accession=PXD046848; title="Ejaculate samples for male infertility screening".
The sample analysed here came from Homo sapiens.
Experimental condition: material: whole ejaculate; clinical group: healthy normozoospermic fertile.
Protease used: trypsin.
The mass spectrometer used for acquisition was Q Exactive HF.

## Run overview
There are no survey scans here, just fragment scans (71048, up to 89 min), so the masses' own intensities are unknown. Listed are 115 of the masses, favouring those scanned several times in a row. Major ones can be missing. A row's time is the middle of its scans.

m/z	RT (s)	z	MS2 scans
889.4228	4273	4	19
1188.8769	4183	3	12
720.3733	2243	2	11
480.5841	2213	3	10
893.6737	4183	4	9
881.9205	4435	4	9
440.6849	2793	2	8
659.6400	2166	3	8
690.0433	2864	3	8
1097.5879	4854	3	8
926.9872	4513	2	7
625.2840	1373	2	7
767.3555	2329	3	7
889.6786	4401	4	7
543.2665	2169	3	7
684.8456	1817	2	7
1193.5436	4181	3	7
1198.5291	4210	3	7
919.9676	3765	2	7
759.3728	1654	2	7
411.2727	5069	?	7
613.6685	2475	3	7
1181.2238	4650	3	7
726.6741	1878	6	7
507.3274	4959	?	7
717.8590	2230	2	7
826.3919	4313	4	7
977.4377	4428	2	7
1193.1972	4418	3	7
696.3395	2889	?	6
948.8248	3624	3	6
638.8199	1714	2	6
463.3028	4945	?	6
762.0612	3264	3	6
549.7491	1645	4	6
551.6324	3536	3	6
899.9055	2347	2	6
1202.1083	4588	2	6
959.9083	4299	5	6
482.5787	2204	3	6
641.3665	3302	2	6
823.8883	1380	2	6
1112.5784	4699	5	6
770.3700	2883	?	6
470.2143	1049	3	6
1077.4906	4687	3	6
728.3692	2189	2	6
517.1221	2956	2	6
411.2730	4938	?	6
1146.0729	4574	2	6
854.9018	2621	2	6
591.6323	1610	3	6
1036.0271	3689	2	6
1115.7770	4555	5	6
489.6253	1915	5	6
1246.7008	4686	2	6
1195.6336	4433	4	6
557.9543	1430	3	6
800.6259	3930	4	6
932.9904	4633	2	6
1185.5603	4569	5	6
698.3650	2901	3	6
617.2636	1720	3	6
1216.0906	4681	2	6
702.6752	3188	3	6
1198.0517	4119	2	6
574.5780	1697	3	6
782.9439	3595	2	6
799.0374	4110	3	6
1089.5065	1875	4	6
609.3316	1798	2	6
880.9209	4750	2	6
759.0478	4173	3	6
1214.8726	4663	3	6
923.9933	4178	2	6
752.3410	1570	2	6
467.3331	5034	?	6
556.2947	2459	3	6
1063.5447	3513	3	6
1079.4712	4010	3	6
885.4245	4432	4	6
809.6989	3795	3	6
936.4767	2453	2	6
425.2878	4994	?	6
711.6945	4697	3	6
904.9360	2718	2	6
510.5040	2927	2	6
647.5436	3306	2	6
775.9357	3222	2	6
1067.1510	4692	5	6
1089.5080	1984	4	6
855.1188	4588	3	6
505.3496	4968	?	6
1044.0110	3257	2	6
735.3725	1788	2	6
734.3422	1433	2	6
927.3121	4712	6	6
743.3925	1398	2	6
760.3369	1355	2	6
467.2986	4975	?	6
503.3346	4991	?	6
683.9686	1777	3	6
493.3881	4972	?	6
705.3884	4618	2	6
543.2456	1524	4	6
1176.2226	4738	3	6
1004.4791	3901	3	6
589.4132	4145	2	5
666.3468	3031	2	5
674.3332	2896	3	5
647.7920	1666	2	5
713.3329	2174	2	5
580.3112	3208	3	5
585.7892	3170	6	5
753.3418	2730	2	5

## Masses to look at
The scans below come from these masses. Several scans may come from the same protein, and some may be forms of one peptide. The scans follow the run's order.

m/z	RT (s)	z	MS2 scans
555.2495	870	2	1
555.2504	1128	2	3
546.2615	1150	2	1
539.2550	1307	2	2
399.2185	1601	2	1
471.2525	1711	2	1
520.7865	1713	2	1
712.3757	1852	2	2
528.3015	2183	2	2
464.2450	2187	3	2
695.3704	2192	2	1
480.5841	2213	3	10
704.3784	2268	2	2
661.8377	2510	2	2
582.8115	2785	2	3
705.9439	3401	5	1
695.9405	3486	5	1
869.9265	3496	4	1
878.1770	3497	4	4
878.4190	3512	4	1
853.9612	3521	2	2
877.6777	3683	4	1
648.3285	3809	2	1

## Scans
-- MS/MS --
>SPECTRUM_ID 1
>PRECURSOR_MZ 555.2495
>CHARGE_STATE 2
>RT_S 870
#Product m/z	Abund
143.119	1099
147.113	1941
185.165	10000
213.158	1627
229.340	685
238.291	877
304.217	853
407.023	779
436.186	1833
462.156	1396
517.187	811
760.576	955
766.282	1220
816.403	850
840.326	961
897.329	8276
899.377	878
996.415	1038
Fragment annotation:
147.113 → y1
436.186 → y3
840.326 → y6
897.329 → y7
996.415 → y8
213.158 → b2
766.282 → y5-NH3
185.165 → a2
Possible sequences:
1) IVGGW[Dioxidation]EC[Carbamidomethyl]EK	85%
2) anything else	15%
Source protein: Prostate-specific antigen (KLK3, P07288) (or a close relative)

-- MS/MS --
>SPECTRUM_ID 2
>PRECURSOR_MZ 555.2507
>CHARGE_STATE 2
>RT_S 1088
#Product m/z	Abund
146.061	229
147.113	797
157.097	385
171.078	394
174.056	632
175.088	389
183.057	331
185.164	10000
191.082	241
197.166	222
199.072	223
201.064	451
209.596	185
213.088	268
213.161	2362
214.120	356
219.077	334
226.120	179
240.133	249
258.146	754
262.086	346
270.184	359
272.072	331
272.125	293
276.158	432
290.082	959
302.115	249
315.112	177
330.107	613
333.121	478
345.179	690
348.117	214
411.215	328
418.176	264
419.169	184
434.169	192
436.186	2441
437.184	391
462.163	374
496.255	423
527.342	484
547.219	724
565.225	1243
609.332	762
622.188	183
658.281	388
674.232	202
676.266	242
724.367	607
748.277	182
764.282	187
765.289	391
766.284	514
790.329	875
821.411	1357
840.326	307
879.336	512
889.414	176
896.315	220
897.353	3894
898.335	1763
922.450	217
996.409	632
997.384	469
Same precursor as scan 1, but 4 min later. The peaks in common include that scan's b2, y1, y3, y6 and y8.
Fragment annotation:
147.113 → y1
276.158 → y2
436.186 → y3
565.225 → y4
840.326 → y6
897.353 → y7
996.409 → y8
213.161 → b2
270.184 → b3
258.146 → y2-H2O
418.176 → y3-H2O
419.169 → y3-NH3
547.219 → y4-H2O
765.289 → y5-H2O
766.284 → y5-NH3
879.336 → y7-H2O
185.164 → a2
157.097 → int(VG)
214.120 → int(VGG)
262.086 → int(EC[Carbamidomethyl]-CO)
272.072 → int(EC[Carbamidomethyl]-H2O)
290.082 → int(EC[Carbamidomethyl])
333.121 → int(GGW[Dioxidation])
462.163 → int(GGW[Dioxidation]E)
Possible sequences:
1) IVGGW[Dioxidation]EC[Carbamidomethyl]EK	90%
Source protein: Prostate-specific antigen (KLK3, P07288) (or a close relative)

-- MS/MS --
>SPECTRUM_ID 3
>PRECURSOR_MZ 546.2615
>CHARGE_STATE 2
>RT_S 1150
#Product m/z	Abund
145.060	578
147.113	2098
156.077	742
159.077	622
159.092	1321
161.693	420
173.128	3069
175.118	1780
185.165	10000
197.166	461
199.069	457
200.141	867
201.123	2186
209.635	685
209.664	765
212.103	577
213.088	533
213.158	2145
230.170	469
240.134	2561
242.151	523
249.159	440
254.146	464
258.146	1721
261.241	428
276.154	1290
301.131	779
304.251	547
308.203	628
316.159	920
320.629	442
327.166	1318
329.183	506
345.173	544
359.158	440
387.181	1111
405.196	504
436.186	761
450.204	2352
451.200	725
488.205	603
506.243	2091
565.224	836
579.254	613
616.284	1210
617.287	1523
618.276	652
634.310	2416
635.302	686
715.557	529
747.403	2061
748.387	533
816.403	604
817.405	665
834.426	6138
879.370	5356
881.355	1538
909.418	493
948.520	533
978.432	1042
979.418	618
Compared with scan 1, the neutral mass is about 17.98 Da lighter. Recurring here: that scan's b2 and y1. Shifted by that mass: scan 1's y7 to 879.370, y8 to 978.432.
Fragment annotation:
147.113 → y1
276.154 → y2
450.204 → y3
579.254 → y4
879.370 → y7
978.432 → y8
213.158 → b2
258.146 → y2-H2O
185.165 → a2
301.131 → int(GGW)
159.092 → imm. W
Possible sequences:
1) IVGGWEC[Propionamide]EK	90%
Source protein: Prostate-specific antigen (KLK3, P07288) (or a close relative)

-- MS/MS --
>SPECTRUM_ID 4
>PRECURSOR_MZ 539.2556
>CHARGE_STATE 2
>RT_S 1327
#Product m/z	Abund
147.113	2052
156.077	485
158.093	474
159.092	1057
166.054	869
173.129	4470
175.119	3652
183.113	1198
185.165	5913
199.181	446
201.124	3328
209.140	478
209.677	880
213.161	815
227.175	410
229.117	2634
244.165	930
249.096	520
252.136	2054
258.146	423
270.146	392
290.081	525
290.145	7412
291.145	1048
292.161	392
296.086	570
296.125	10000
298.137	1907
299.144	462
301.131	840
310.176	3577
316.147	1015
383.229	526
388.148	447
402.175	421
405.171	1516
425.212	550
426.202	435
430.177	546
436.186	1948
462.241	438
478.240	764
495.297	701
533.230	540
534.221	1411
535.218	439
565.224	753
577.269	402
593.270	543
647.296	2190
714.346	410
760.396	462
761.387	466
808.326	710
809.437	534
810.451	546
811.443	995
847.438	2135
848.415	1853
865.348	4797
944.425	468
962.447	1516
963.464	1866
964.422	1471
Compared with scan 3, this peptide measures about 14.01 Da lighter. The peaks in common include that scan's b2 and y1. Shifted by that mass: scan 3's y3 to 436.186, y7 to 865.348, y8 to 964.422.
Fragment annotation:
147.113 → y1
436.186 → y3
565.224 → y4
808.326 → y6
865.348 → y7
964.422 → y8
213.161 → b2
258.146 → y2-H2O
185.165 → a2
301.131 → int(GGW)
159.092 → imm. W
Possible sequences:
1) IVGGWEC[Carbamidomethyl]EK	99%
Source protein: Prostate-specific antigen (KLK3, P07288) (or a close relative)

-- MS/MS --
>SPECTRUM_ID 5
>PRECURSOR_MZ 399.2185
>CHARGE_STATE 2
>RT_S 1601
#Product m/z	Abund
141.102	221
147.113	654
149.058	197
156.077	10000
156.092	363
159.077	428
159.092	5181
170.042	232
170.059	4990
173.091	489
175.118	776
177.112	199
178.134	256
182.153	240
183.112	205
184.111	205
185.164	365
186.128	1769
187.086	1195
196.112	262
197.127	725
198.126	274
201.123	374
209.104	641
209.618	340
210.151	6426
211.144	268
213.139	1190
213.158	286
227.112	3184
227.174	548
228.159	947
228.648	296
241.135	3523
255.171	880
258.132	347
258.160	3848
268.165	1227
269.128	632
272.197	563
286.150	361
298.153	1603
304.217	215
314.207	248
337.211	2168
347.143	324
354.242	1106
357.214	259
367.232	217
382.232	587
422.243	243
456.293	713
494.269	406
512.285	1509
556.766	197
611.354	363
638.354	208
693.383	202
Fragment annotation:
156.077 → y1
227.112 → y2
298.153 → y3
512.285 → y5
611.354 → y6
209.104 → y2-H2O
494.269 → y5-H2O
258.160 → a2
173.091 → int(TA)
314.207 → int(VLT)
357.214 → int(LTAA)
159.092 → imm. W
Possible sequences:
1) WVLTAAH	70%
2) WVITAAH	25%
Source protein: Prostate-specific antigen (KLK3, P07288) (or a close relative)

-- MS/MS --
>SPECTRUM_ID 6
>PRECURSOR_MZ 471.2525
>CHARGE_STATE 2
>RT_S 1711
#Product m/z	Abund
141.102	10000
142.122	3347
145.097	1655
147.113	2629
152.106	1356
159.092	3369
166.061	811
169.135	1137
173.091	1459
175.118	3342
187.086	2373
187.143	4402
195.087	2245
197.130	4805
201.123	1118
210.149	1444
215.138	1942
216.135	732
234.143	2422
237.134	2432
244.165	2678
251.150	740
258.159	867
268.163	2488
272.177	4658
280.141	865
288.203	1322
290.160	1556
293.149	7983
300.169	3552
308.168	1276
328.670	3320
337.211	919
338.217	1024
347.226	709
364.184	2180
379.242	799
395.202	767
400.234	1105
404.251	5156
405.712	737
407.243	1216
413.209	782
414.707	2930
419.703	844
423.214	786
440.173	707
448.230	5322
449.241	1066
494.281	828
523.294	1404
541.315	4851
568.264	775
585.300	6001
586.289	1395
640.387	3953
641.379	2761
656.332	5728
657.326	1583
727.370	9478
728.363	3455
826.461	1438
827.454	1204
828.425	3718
Fragment annotation:
175.118 → y1
288.203 → y2
448.230 → y3
585.300 → y4
293.149 → y4++
656.332 → y5
328.670 → y5++
727.370 → y6
364.184 → y6++
828.425 → y7
414.707 → y7++
215.138 → b2
494.281 → b5
568.264 → y4-NH3
405.712 → y7-H2O++
197.130 → b2-H2O
268.163 → b3-H2O
187.143 → a2
145.097 → int(TA-CO)
173.091 → int(TA)
280.141 → int(AAH)
440.173 → int(AAHC[Carbamidomethyl])
Possible sequences:
1) LTAAHC[Carbamidomethyl]IR	75%
2) LTAAHC[Carbamidomethyl]LR	25%
Source protein: Prostate-specific antigen (KLK3, P07288) (or a close relative)

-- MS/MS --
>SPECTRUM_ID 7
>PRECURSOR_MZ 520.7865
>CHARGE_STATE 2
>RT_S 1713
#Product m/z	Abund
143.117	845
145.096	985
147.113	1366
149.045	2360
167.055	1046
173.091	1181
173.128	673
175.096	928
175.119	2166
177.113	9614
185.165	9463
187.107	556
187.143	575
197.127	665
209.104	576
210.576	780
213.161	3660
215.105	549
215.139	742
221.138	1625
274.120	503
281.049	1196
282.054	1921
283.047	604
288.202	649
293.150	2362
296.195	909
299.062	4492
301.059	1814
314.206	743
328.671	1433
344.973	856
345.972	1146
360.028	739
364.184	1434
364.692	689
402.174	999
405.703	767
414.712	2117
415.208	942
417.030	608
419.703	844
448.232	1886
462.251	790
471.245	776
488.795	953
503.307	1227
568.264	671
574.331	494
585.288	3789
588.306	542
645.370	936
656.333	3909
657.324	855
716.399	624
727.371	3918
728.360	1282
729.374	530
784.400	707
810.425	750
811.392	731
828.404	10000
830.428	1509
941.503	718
Fragment annotation:
175.119 → y1
288.202 → y2
448.232 → y3
585.288 → y4
293.150 → y4++
656.333 → y5
328.671 → y5++
727.371 → y6
364.184 → y6++
828.404 → y7
414.712 → y7++
941.503 → y8
471.245 → y8++
213.161 → b2
314.206 → b3
568.264 → y4-NH3
811.392 → y7-NH3
405.703 → y7-H2O++
462.251 → y8-H2O++
296.195 → b3-H2O
185.165 → a2
145.096 → int(TA-CO)
173.091 → int(TA)
187.143 → int(LT-CO)
197.127 → int(LT-H2O)
209.104 → int(AH)
215.139 → int(LT)
274.120 → int(C[Carbamidomethyl]I)
Possible sequences:
1) VLTAAHC[Carbamidomethyl]IR	95%
2) VLTAAHC[Carbamidomethyl]LR	5%
Source protein: Prostate-specific antigen (KLK3, P07288) (or a close relative)

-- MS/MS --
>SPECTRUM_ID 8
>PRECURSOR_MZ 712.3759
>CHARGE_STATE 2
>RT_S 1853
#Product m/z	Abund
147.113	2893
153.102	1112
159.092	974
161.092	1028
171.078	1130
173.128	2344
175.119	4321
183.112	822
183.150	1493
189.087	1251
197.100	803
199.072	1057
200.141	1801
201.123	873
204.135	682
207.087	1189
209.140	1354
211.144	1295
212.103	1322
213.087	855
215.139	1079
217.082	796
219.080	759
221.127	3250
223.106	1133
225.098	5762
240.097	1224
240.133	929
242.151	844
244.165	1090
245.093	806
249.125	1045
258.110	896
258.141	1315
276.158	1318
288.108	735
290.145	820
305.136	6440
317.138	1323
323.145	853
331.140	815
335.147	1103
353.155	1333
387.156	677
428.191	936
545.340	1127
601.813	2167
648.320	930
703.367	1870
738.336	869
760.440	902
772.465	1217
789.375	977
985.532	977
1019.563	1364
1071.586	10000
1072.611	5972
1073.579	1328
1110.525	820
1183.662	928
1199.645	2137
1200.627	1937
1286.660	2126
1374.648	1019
Fragment annotation:
175.119 → y1
545.340 → y5
772.465 → y7
1071.586 → y9
1199.645 → y10
1286.660 → y11
225.098 → b2
353.155 → b3
207.087 → b2-H2O
335.147 → b3-H2O
197.100 → a2
703.367 → parent-H2O++
428.191 → int(QPW[Oxidation])
159.092 → imm. W
Possible sequences:
1) HSQPW[Oxidation]QVLVASR	70%
2) HSQP[Oxidation]WQVLVASR	5%
3) anything else	25%
Source protein: Prostate-specific antigen (KLK3, P07288), if the peptide is right

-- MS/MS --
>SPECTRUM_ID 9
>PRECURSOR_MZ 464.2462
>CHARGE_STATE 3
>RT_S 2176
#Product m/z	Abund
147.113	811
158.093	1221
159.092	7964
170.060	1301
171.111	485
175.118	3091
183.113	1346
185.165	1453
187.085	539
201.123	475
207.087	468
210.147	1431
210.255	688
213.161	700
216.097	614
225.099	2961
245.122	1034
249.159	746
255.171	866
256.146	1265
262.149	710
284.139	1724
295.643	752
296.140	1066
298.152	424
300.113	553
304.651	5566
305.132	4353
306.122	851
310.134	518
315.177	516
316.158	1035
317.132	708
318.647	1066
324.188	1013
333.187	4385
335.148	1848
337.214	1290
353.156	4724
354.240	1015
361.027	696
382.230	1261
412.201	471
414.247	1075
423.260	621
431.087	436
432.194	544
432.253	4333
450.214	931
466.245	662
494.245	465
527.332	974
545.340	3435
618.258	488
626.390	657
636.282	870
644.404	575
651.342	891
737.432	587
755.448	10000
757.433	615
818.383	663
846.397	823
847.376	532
Fragment annotation:
175.118 → y1
262.149 → y2
333.187 → y3
432.253 → y4
545.340 → y5
644.404 → y6
755.448 → y7
225.099 → b2
353.156 → b3
450.214 → b4
636.282 → b5
318.647 → b5++
846.397 → b7
158.093 → y1-NH3
245.122 → y2-NH3
315.177 → y3-H2O
316.158 → y3-NH3
414.247 → y4-H2O
527.332 → y5-H2O
626.390 → y6-H2O
737.432 → y7-H2O
207.087 → b2-H2O
335.148 → b3-H2O
432.194 → b4-H2O
310.134 → b5-NH3++
171.111 → int(VA)
185.165 → int(VL-CO)
213.161 → int(VL)
216.097 → int(SQ)
256.146 → int(PW-CO)
284.139 → int(PW)
324.188 → int(Q[Ammonia-loss]VL)
423.260 → int(Q[Ammonia-loss]VLV)
159.092 → imm. W
Possible sequences:
1) HSQPWQ[Ammonia-loss]VLVASR	90%
Source protein: Prostate-specific antigen (KLK3, P07288)

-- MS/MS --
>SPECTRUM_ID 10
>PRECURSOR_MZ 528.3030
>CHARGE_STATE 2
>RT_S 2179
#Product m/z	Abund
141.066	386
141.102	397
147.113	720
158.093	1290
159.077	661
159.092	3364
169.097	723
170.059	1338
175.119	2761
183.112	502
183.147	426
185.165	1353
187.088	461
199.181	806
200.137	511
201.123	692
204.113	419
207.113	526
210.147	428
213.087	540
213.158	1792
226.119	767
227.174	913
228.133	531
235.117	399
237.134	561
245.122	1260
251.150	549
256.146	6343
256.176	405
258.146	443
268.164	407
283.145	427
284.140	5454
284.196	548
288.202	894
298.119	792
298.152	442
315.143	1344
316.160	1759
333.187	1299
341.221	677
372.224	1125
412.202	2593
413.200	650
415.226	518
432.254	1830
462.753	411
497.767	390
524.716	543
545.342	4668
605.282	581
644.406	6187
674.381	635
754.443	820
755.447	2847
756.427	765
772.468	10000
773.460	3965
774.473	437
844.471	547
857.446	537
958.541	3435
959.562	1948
Relative to scan 9, the neutral mass is about 335.13 Da lighter. Recurring here: scan 9's y1, y3, y4, y5 and y6.
Fragment annotation:
175.119 → y1
333.187 → y3
432.254 → y4
545.342 → y5
644.406 → y6
772.468 → y7
958.541 → y8
284.140 → b2
412.202 → b3
158.093 → y1-NH3
245.122 → y2-NH3
316.160 → y3-NH3
415.226 → y4-NH3
754.443 → y7-H2O
755.447 → y7-NH3
256.146 → a2
141.066 → int(AS-H2O)
159.077 → int(AS)
185.165 → int(VL-CO)
200.137 → int(QV-CO)
213.158 → int(VL)
228.133 → int(QV)
258.146 → int(VAS)
284.196 → int(LVA)
315.143 → int(WQ)
159.092 → imm. W
Possible sequences:
1) PWQVLVASR	99%
Source protein: Prostate-specific antigen (KLK3, P07288)

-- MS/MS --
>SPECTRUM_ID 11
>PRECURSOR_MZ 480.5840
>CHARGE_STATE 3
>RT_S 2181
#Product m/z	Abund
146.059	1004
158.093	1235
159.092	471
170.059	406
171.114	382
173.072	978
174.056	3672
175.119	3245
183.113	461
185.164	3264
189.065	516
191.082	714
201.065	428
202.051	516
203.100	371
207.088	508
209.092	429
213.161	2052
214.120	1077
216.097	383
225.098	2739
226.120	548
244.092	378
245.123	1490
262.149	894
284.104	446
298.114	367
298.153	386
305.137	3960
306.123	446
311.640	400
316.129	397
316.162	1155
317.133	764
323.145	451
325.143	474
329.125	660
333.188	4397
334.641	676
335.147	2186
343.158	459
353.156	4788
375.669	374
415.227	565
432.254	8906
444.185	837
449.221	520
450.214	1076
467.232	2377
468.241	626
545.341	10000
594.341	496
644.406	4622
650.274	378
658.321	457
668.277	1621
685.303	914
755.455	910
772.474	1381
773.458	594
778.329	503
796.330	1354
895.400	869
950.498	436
Against scan 9, this peptide measures about 49.01 Da heavier. The peaks in common include that scan's b3, b4, y1, y2, y3, y4, y5 and y6. Shifted by that mass: scan 9's b7 to 895.400.
Fragment annotation:
175.119 → y1
262.149 → y2
333.188 → y3
432.254 → y4
545.341 → y5
644.406 → y6
772.474 → y7
225.098 → b2
353.156 → b3
450.214 → b4
668.277 → b5
334.641 → b5++
796.330 → b6
895.400 → b7
158.093 → y1-NH3
245.123 → y2-NH3
316.162 → y3-NH3
415.227 → y4-NH3
755.455 → y7-NH3
207.088 → b2-H2O
335.147 → b3-H2O
650.274 → b5-H2O
778.329 → b6-H2O
171.114 → int(VA)
185.164 → int(VL-CO)
213.161 → int(VL)
216.097 → int(SQ)
226.120 → int(QP)
316.129 → int(PW[Dioxidation])
444.185 → int(QPW[Dioxidation])
159.092 → imm. W
Possible sequences:
1) HSQPW[Dioxidation]QVLVASR	90%
Source protein: Prostate-specific antigen (KLK3, P07288)

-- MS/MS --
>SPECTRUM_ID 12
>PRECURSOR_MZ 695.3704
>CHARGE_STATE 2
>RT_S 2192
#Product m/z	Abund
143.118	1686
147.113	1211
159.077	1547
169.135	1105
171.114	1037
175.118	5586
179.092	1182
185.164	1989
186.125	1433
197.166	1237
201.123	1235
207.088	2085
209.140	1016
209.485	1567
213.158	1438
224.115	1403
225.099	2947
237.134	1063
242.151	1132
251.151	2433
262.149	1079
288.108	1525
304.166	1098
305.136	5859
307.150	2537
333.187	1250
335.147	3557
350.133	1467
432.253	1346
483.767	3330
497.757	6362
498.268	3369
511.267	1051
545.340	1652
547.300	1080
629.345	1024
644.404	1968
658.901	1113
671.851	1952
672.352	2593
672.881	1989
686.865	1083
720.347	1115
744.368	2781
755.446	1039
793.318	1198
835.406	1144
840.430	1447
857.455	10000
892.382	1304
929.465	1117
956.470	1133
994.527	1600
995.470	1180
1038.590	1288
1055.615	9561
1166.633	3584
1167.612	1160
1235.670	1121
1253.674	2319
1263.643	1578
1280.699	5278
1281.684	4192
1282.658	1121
Relative to scan 9, this peptide measures about 0.99 Da lighter. Shared peaks include scan 9's y1, y2, y3, y4, y5 and y6.
Fragment annotation:
175.118 → y1
262.149 → y2
333.187 → y3
432.253 → y4
545.340 → y5
644.404 → y6
1055.615 → y9
207.088 → b2
335.147 → b3
755.446 → y7-NH3
1166.633 → y10-NH3
1235.670 → y11-NH3
179.092 → a2
307.150 → a3
686.865 → parent-NH3++
511.267 → int(PWQV)
Possible sequences:
1) HS[Dehydrated]QPWQVLVASR	65%
2) anything else	35%
Source protein: Prostate-specific antigen (KLK3, P07288), if the peptide is right

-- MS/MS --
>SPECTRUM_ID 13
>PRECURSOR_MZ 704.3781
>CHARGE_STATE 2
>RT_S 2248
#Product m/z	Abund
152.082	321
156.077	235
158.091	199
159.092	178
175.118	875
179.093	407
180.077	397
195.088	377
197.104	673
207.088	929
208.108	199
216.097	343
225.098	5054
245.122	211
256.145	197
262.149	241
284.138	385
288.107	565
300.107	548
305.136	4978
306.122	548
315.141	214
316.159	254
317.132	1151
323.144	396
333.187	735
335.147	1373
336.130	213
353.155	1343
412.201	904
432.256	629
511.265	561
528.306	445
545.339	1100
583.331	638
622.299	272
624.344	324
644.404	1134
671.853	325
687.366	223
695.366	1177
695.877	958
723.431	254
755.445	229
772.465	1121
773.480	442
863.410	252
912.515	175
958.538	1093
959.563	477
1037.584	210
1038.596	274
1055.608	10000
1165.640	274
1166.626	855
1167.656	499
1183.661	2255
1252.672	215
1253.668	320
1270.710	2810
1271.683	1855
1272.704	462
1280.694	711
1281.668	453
Relative to scan 9, the neutral mass is about 17.02 Da heavier. The peaks in common include that scan's b2, b3, y1, y2, y3, y4, y5 and y6. Shifted by that mass: scan 9's b7 to 863.410, y7 to 772.465.
Fragment annotation:
175.118 → y1
262.149 → y2
333.187 → y3
432.256 → y4
545.339 → y5
644.404 → y6
772.465 → y7
958.538 → y8
1055.608 → y9
528.306 → y9++
1183.661 → y10
1270.710 → y11
225.098 → b2
353.155 → b3
863.410 → b7
158.091 → y1-NH3
245.122 → y2-NH3
316.159 → y3-NH3
755.445 → y7-NH3
1037.584 → y9-H2O
1165.640 → y10-H2O
1166.626 → y10-NH3
583.331 → y10-H2O++
1252.672 → y11-H2O
1253.668 → y11-NH3
207.088 → b2-H2O
335.147 → b3-H2O
336.130 → b3-NH3
197.104 → a2
695.366 → parent-H2O++
695.877 → parent-NH3++
216.097 → int(SQ)
256.145 → int(PW-CO)
284.138 → int(PW)
511.265 → int(PWQV)
624.344 → int(PWQVL)
159.092 → imm. W
Possible sequences:
1) HSQPWQVLVASR	99%
Source protein: Prostate-specific antigen (KLK3, P07288)

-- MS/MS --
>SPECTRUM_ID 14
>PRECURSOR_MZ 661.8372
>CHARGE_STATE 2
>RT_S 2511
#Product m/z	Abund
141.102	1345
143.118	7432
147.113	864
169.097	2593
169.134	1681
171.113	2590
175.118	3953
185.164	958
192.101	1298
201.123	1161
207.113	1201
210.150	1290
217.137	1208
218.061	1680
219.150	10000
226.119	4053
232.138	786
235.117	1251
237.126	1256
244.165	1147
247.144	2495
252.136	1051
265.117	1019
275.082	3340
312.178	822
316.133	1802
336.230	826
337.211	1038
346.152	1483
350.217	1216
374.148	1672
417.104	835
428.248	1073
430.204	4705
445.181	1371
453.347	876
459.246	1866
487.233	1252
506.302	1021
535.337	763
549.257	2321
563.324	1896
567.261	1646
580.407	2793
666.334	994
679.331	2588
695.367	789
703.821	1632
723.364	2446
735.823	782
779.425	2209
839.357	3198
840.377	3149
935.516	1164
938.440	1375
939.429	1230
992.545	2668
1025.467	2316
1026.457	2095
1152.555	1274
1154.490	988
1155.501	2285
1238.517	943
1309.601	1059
Fragment annotation:
430.204 → y3
567.261 → y4
666.334 → y5
779.425 → y6
935.516 → y8
992.545 → y9
1152.555 → y10
171.113 → b2
445.181 → b5
316.133 → y2-NH3
549.257 → y4-H2O
143.118 → a2
275.082 → int(C[Carbamidomethyl]GG)
350.217 → int(LVH)
374.148 → int(VC[Carbamidomethyl]GG)
Possible sequences:
1) AVC[Carbamidomethyl]GGVLVHPQW	99%
Source protein: Prostate-specific antigen (KLK3, P07288)

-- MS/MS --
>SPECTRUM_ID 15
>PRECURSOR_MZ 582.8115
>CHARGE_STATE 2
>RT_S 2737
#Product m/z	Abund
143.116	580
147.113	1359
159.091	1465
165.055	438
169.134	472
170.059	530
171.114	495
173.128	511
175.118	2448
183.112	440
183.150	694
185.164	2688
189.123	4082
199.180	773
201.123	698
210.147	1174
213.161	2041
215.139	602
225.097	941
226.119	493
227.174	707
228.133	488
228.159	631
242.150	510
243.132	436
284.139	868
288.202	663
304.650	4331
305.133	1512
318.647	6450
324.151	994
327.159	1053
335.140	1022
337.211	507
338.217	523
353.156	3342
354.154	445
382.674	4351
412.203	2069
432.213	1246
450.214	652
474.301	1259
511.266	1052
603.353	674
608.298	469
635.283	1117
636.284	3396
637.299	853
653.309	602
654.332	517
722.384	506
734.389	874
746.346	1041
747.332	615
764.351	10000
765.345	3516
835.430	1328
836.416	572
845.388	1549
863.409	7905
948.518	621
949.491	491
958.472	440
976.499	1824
Against scan 13, the neutral mass is about 243.13 Da lighter. Shared peaks include that scan's b2, b3 and b7. Shifted by that mass: scan 13's y4 to 189.123 (y2 here).
Fragment annotation:
189.123 → y2
225.097 → b2
353.156 → b3
450.214 → b4
636.284 → b5
318.647 → b5++
764.351 → b6
382.674 → b6++
863.409 → b7
432.213 → b7++
976.499 → b8
171.114 → y2-H2O
335.140 → b3-H2O
746.346 → b6-H2O
747.332 → b6-NH3
958.472 → b8-H2O
185.164 → int(VL-CO)
213.161 → int(VL)
226.119 → int(QP)
228.133 → int(QV)
284.139 → int(PW)
511.266 → int(PWQV)
159.091 → imm. W
Possible sequences:
1) HSQPWQVLVA	99%
Source protein: Prostate-specific antigen (KLK3, P07288)

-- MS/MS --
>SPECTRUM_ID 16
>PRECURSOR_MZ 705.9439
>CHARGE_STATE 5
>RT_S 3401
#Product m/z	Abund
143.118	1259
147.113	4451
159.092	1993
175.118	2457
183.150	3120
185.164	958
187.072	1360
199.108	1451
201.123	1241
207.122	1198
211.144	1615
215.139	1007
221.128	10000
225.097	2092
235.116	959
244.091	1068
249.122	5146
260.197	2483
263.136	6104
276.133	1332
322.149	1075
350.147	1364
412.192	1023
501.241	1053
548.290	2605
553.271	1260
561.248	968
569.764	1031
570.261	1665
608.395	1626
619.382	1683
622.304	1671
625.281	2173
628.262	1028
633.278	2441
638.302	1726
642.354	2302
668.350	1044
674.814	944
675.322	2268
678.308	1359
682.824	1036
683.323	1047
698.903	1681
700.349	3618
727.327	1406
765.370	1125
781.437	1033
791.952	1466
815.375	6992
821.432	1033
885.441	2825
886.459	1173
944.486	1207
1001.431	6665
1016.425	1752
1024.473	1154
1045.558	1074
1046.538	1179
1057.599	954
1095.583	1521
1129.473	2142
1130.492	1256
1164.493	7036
Fragment annotation:
147.113 → y1
260.197 → y2
885.441 → y7
1095.583 → y9
548.290 → y9++
225.097 → b2
622.304 → b5
561.248 → b10++
625.281 → b11++
674.814 → b12++
765.370 → b20+++
Possible sequences:
1) HSLFHPEDTGQVFQVSH[Oxidation]SFPHPLYDM[Oxidation]SLLK	10%
2) HSLFHPEDTGQVFQVSHSFPH[Oxidation]PLYDM[Oxidation]SLLK	10%
3) HSLFHPEDTGQVFQVSHSFP[Oxidation]HPLYDM[Oxidation]SLLK	10%
4) anything else	70%
Source protein: Prostate-specific antigen (KLK3, P07288), if the peptide is right

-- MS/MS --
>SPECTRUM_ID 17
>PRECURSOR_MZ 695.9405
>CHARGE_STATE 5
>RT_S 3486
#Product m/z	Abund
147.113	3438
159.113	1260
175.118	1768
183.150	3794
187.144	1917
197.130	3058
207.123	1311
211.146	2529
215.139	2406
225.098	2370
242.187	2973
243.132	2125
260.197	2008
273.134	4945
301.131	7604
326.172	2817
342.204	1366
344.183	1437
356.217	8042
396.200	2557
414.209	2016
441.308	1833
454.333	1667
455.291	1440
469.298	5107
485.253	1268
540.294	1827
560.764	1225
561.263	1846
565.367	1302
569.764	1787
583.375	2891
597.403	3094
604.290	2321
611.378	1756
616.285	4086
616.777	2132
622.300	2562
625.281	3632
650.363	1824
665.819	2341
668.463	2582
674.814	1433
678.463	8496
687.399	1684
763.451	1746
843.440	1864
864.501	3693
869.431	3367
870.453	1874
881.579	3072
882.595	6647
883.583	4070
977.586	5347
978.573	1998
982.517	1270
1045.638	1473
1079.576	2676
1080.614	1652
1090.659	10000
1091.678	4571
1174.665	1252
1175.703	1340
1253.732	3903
Fragment annotation: none made
Possible sequences: not identified

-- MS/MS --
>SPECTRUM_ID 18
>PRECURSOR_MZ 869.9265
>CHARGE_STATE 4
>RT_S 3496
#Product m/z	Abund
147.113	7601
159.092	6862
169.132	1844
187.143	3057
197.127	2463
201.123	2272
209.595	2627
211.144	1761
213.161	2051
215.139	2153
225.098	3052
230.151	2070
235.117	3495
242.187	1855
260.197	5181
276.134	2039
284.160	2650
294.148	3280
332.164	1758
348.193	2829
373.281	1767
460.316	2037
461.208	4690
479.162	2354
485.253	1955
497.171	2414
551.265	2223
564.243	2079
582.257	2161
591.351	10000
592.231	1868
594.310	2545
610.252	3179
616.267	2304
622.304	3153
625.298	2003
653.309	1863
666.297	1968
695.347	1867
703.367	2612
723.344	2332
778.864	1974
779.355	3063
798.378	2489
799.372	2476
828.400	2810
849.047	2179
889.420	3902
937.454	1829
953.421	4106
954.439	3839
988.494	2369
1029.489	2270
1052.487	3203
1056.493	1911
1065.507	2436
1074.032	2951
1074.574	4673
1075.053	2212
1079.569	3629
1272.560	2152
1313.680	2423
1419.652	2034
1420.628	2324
Fragment annotation:
147.113 → y1
260.197 → y2
373.281 → y3
187.143 → y3++
460.316 → y4
591.351 → y5
1079.569 → y9
1313.680 → y11
225.098 → b2
485.253 → b4
622.304 → b5
666.297 → b12++
242.187 → y2-H2O
1419.652 → y25-NH3++
594.310 → a5
332.164 → int(MSL)
348.193 → int(SLF)
497.171 → int(YDMS)
723.344 → int(PHPLYD)
Possible sequences:
1) HSLFHPEDTGQ[Ammonia-loss]VFQVSHSFPHPLYDMSLLK	30%
2) anything else	70%
Source protein: Prostate-specific antigen (KLK3, P07288), if the peptide is right

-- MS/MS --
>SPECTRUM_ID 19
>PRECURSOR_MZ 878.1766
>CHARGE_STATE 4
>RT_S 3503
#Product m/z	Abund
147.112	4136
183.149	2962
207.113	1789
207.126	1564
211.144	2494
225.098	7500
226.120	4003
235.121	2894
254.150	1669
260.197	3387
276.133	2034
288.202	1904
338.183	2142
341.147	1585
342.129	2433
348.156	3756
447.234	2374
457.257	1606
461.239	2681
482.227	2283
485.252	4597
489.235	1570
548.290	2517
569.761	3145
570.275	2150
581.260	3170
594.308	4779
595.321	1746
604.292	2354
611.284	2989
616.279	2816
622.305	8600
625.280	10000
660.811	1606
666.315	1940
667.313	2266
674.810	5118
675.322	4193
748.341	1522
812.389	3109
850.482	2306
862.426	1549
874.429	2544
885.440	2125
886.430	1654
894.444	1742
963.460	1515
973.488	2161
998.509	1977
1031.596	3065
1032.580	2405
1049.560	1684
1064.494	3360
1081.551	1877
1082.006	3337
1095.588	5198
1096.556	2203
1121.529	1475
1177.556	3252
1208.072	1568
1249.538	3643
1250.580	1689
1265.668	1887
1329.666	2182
Fragment annotation:
147.112 → y1
260.197 → y2
885.440 → y7
998.509 → y8
1095.588 → y9
548.290 → y9++
1329.666 → y11
894.444 → y15++
1081.551 → y18++
963.460 → y25+++
225.098 → b2
338.183 → b3
485.252 → b4
622.305 → b5
482.227 → b8++
1064.494 → b9
1249.538 → b11
625.280 → b11++
674.810 → b12++
748.341 → b13++
812.389 → b14++
1208.072 → b21++
604.292 → b5-H2O
616.279 → b11-H2O++
666.315 → b12-NH3++
1082.006 → b19-H2O++
457.257 → a4
183.149 → int(PL-CO)
207.126 → int(HP-CO)
211.144 → int(PL)
235.121 → int(HP)
276.133 → int(FQ)
342.129 → int(PED)
348.156 → int(M[Oxidation]SL)
461.239 → int(M[Oxidation]SLL)
489.235 → int(PLYD)
Possible sequences:
1) HSLFHPEDTGQVFQVSHSFPHPLYDM[Oxidation]SLLK	99%
Source protein: Prostate-specific antigen (KLK3, P07288)

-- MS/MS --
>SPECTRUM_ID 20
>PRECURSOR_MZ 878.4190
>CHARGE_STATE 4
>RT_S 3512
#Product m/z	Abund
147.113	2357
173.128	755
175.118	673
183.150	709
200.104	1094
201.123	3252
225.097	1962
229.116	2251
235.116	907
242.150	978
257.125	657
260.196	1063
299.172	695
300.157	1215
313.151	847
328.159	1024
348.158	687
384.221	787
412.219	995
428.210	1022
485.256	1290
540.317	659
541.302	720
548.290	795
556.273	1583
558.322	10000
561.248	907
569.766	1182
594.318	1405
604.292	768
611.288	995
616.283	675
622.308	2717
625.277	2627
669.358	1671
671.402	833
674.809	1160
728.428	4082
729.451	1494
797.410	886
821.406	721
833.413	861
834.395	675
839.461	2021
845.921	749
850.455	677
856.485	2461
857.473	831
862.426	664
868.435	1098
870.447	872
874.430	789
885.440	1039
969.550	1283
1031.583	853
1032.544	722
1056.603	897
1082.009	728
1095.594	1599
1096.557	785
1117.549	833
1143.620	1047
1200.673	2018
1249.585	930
Fragment annotation:
147.113 → y1
260.196 → y2
885.440 → y7
1095.594 → y9
548.290 → y9++
225.097 → b2
485.256 → b4
622.308 → b5
561.248 → b10++
1249.585 → b11
625.277 → b11++
674.809 → b12++
604.292 → b5-H2O
616.283 → b11-H2O++
1082.009 → b19-H2O++
594.318 → a5
348.158 → int(M[Oxidation]SL)
Possible sequences:
1) HSLFHPEDTGQVFQVSHSFPHPLYDM[Oxidation]SLLK as its M+1 isotope	50%
2) HSLFHPEDTGQVFQ[Deamidated]VSHSFPHPLYDM[Oxidation]SLLK	30%
3) anything else	20%
Source protein: Prostate-specific antigen (KLK3, P07288), if the peptide is right

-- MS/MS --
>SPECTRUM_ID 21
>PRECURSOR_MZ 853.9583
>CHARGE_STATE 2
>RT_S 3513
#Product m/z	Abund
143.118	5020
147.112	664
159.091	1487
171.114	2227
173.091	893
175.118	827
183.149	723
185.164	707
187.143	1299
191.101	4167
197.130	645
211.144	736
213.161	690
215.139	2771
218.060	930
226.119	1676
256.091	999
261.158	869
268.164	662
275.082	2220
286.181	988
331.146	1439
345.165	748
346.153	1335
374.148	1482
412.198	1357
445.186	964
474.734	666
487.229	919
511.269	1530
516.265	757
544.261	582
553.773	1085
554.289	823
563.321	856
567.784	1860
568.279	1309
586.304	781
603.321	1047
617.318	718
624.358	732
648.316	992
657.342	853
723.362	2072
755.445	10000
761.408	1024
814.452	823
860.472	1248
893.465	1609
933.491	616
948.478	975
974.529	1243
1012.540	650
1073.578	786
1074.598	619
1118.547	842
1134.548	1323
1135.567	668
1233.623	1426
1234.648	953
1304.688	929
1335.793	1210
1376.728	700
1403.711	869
Against scan 14, this peptide measures about 384.24 Da heavier. The peaks in common include scan 14's b2 and b5. Moved by the same mass: scan 14's y3 to 814.452 (y7 here).
Fragment annotation:
191.101 → y2
814.452 → y7
171.114 → b2
331.146 → b3
445.186 → b5
544.261 → b6
657.342 → b7
893.465 → b9
1403.711 → b13
173.091 → y2-H2O
286.181 → y3-H2O
933.491 → y8-H2O
143.118 → a2
516.265 → a6
275.082 → int(C[Carbamidomethyl]GG)
374.148 → int(VC[Carbamidomethyl]GG)
412.198 → int(PQW)
511.269 → int(PQWV)
624.358 → int(PQWVL)
159.091 → imm. W
Possible sequences:
1) AVC[Carbamidomethyl]GGVLVHPQWVLTA	99%
Source protein: Prostate-specific antigen (KLK3, P07288)

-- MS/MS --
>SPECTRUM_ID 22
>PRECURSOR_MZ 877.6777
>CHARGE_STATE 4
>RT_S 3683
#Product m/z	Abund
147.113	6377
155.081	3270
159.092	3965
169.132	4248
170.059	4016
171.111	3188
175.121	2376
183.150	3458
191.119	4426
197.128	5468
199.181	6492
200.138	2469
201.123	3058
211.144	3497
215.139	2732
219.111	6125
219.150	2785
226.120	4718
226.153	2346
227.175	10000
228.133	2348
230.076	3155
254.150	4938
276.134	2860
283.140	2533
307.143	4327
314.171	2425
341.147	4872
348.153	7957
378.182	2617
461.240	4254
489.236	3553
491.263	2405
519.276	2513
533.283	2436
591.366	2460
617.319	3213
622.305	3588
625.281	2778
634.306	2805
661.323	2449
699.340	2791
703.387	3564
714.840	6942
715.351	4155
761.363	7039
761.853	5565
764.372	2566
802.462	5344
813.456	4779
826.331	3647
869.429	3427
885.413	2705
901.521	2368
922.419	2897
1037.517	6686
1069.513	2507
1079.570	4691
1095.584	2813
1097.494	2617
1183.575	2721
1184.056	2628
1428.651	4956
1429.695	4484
Fragment annotation: none made
Possible sequences: no reliable match

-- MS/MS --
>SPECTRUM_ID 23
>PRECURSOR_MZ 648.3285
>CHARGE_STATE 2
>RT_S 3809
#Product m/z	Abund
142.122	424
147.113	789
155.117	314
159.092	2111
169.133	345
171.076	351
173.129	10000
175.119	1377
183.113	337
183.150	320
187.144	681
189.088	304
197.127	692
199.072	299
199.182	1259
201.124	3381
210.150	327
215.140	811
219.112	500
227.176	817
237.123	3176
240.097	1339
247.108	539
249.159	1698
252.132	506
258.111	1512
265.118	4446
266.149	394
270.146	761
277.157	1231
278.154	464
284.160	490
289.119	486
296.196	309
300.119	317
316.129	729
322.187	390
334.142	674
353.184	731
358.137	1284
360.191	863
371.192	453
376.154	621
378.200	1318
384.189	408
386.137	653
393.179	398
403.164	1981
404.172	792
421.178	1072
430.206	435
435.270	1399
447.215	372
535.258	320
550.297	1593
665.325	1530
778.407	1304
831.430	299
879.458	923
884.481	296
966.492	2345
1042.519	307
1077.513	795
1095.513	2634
Fragment annotation:
175.119 → y1
322.187 → y2
435.270 → y3
550.297 → y4
665.325 → y5
778.407 → y6
879.458 → y7
966.492 → y8
201.124 → b2
1077.513 → y9-H2O
183.113 → b2-H2O
173.129 → a2
Possible sequences:
1) SIESTLDDLFR	99%
Source protein: Agrin (AGRN, O00468)

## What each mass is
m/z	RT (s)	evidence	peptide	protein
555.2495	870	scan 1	IVGGW[Dioxidation]EC[Carbamidomethyl]EK	KLK3 (or a close relative)
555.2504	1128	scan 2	IVGGW[Dioxidation]EC[Carbamidomethyl]EK	KLK3 (or a close relative)
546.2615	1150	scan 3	IVGGWEC[Propionamide]EK	KLK3 (or a close relative)
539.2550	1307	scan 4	IVGGWEC[Carbamidomethyl]EK	KLK3 (or a close relative)
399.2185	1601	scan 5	WVLTAAH (I or L uncertain)	KLK3 (or a close relative)
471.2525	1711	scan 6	LTAAHC[Carbamidomethyl]IR (I or L uncertain)	KLK3 (or a close relative)
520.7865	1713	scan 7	VLTAAHC[Carbamidomethyl]IR	KLK3 (or a close relative)
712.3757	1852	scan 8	HSQPW[Oxidation]QVLVASR (uncertain)	KLK3, if the peptide is right
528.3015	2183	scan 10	PWQVLVASR	KLK3
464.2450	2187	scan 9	HSQPWQ[Ammonia-loss]VLVASR	KLK3
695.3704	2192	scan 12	HS[Dehydrated]QPWQVLVASR (uncertain)	KLK3, if the peptide is right
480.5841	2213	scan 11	HSQPW[Dioxidation]QVLVASR	KLK3
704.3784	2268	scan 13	HSQPWQVLVASR	KLK3
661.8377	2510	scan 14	AVC[Carbamidomethyl]GGVLVHPQW	KLK3
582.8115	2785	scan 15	HSQPWQVLVA	KLK3
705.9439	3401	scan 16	HSLFHPEDTGQVFQVSH[Oxidation]SFPHPLYDM[Oxidation]SLLK (only a guess)	KLK3, if the peptide is right
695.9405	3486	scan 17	unassigned	-
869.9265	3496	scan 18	HSLFHPEDTGQ[Ammonia-loss]VFQVSHSFPHPLYDMSLLK (only a guess)	KLK3, if the peptide is right
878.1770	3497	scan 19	HSLFHPEDTGQVFQVSHSFPHPLYDM[Oxidation]SLLK	KLK3
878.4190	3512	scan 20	HSLFHPEDTGQVFQVSHSFPHPLYDM[Oxidation]SLLK as its M+1 isotope (only a guess)	KLK3, if the peptide is right
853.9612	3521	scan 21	AVC[Carbamidomethyl]GGVLVHPQWVLTA	KLK3
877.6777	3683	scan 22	unassigned	-
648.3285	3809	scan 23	SIESTLDDLFR	AGRN

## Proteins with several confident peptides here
- Scans 1, 2, 3, 4, 5, 6, 7, 9, 10, 11, 13, 14, 15, 19 and 21: 10 peptides of Prostate-specific antigen (KLK3, P07288). These scans cover residues 25-45, 48-68 and 78-107 of its 261 residues. 4 of the peptides could also come from a close relative. Scans 8, 12, 16, 18 and 20 may belong here too.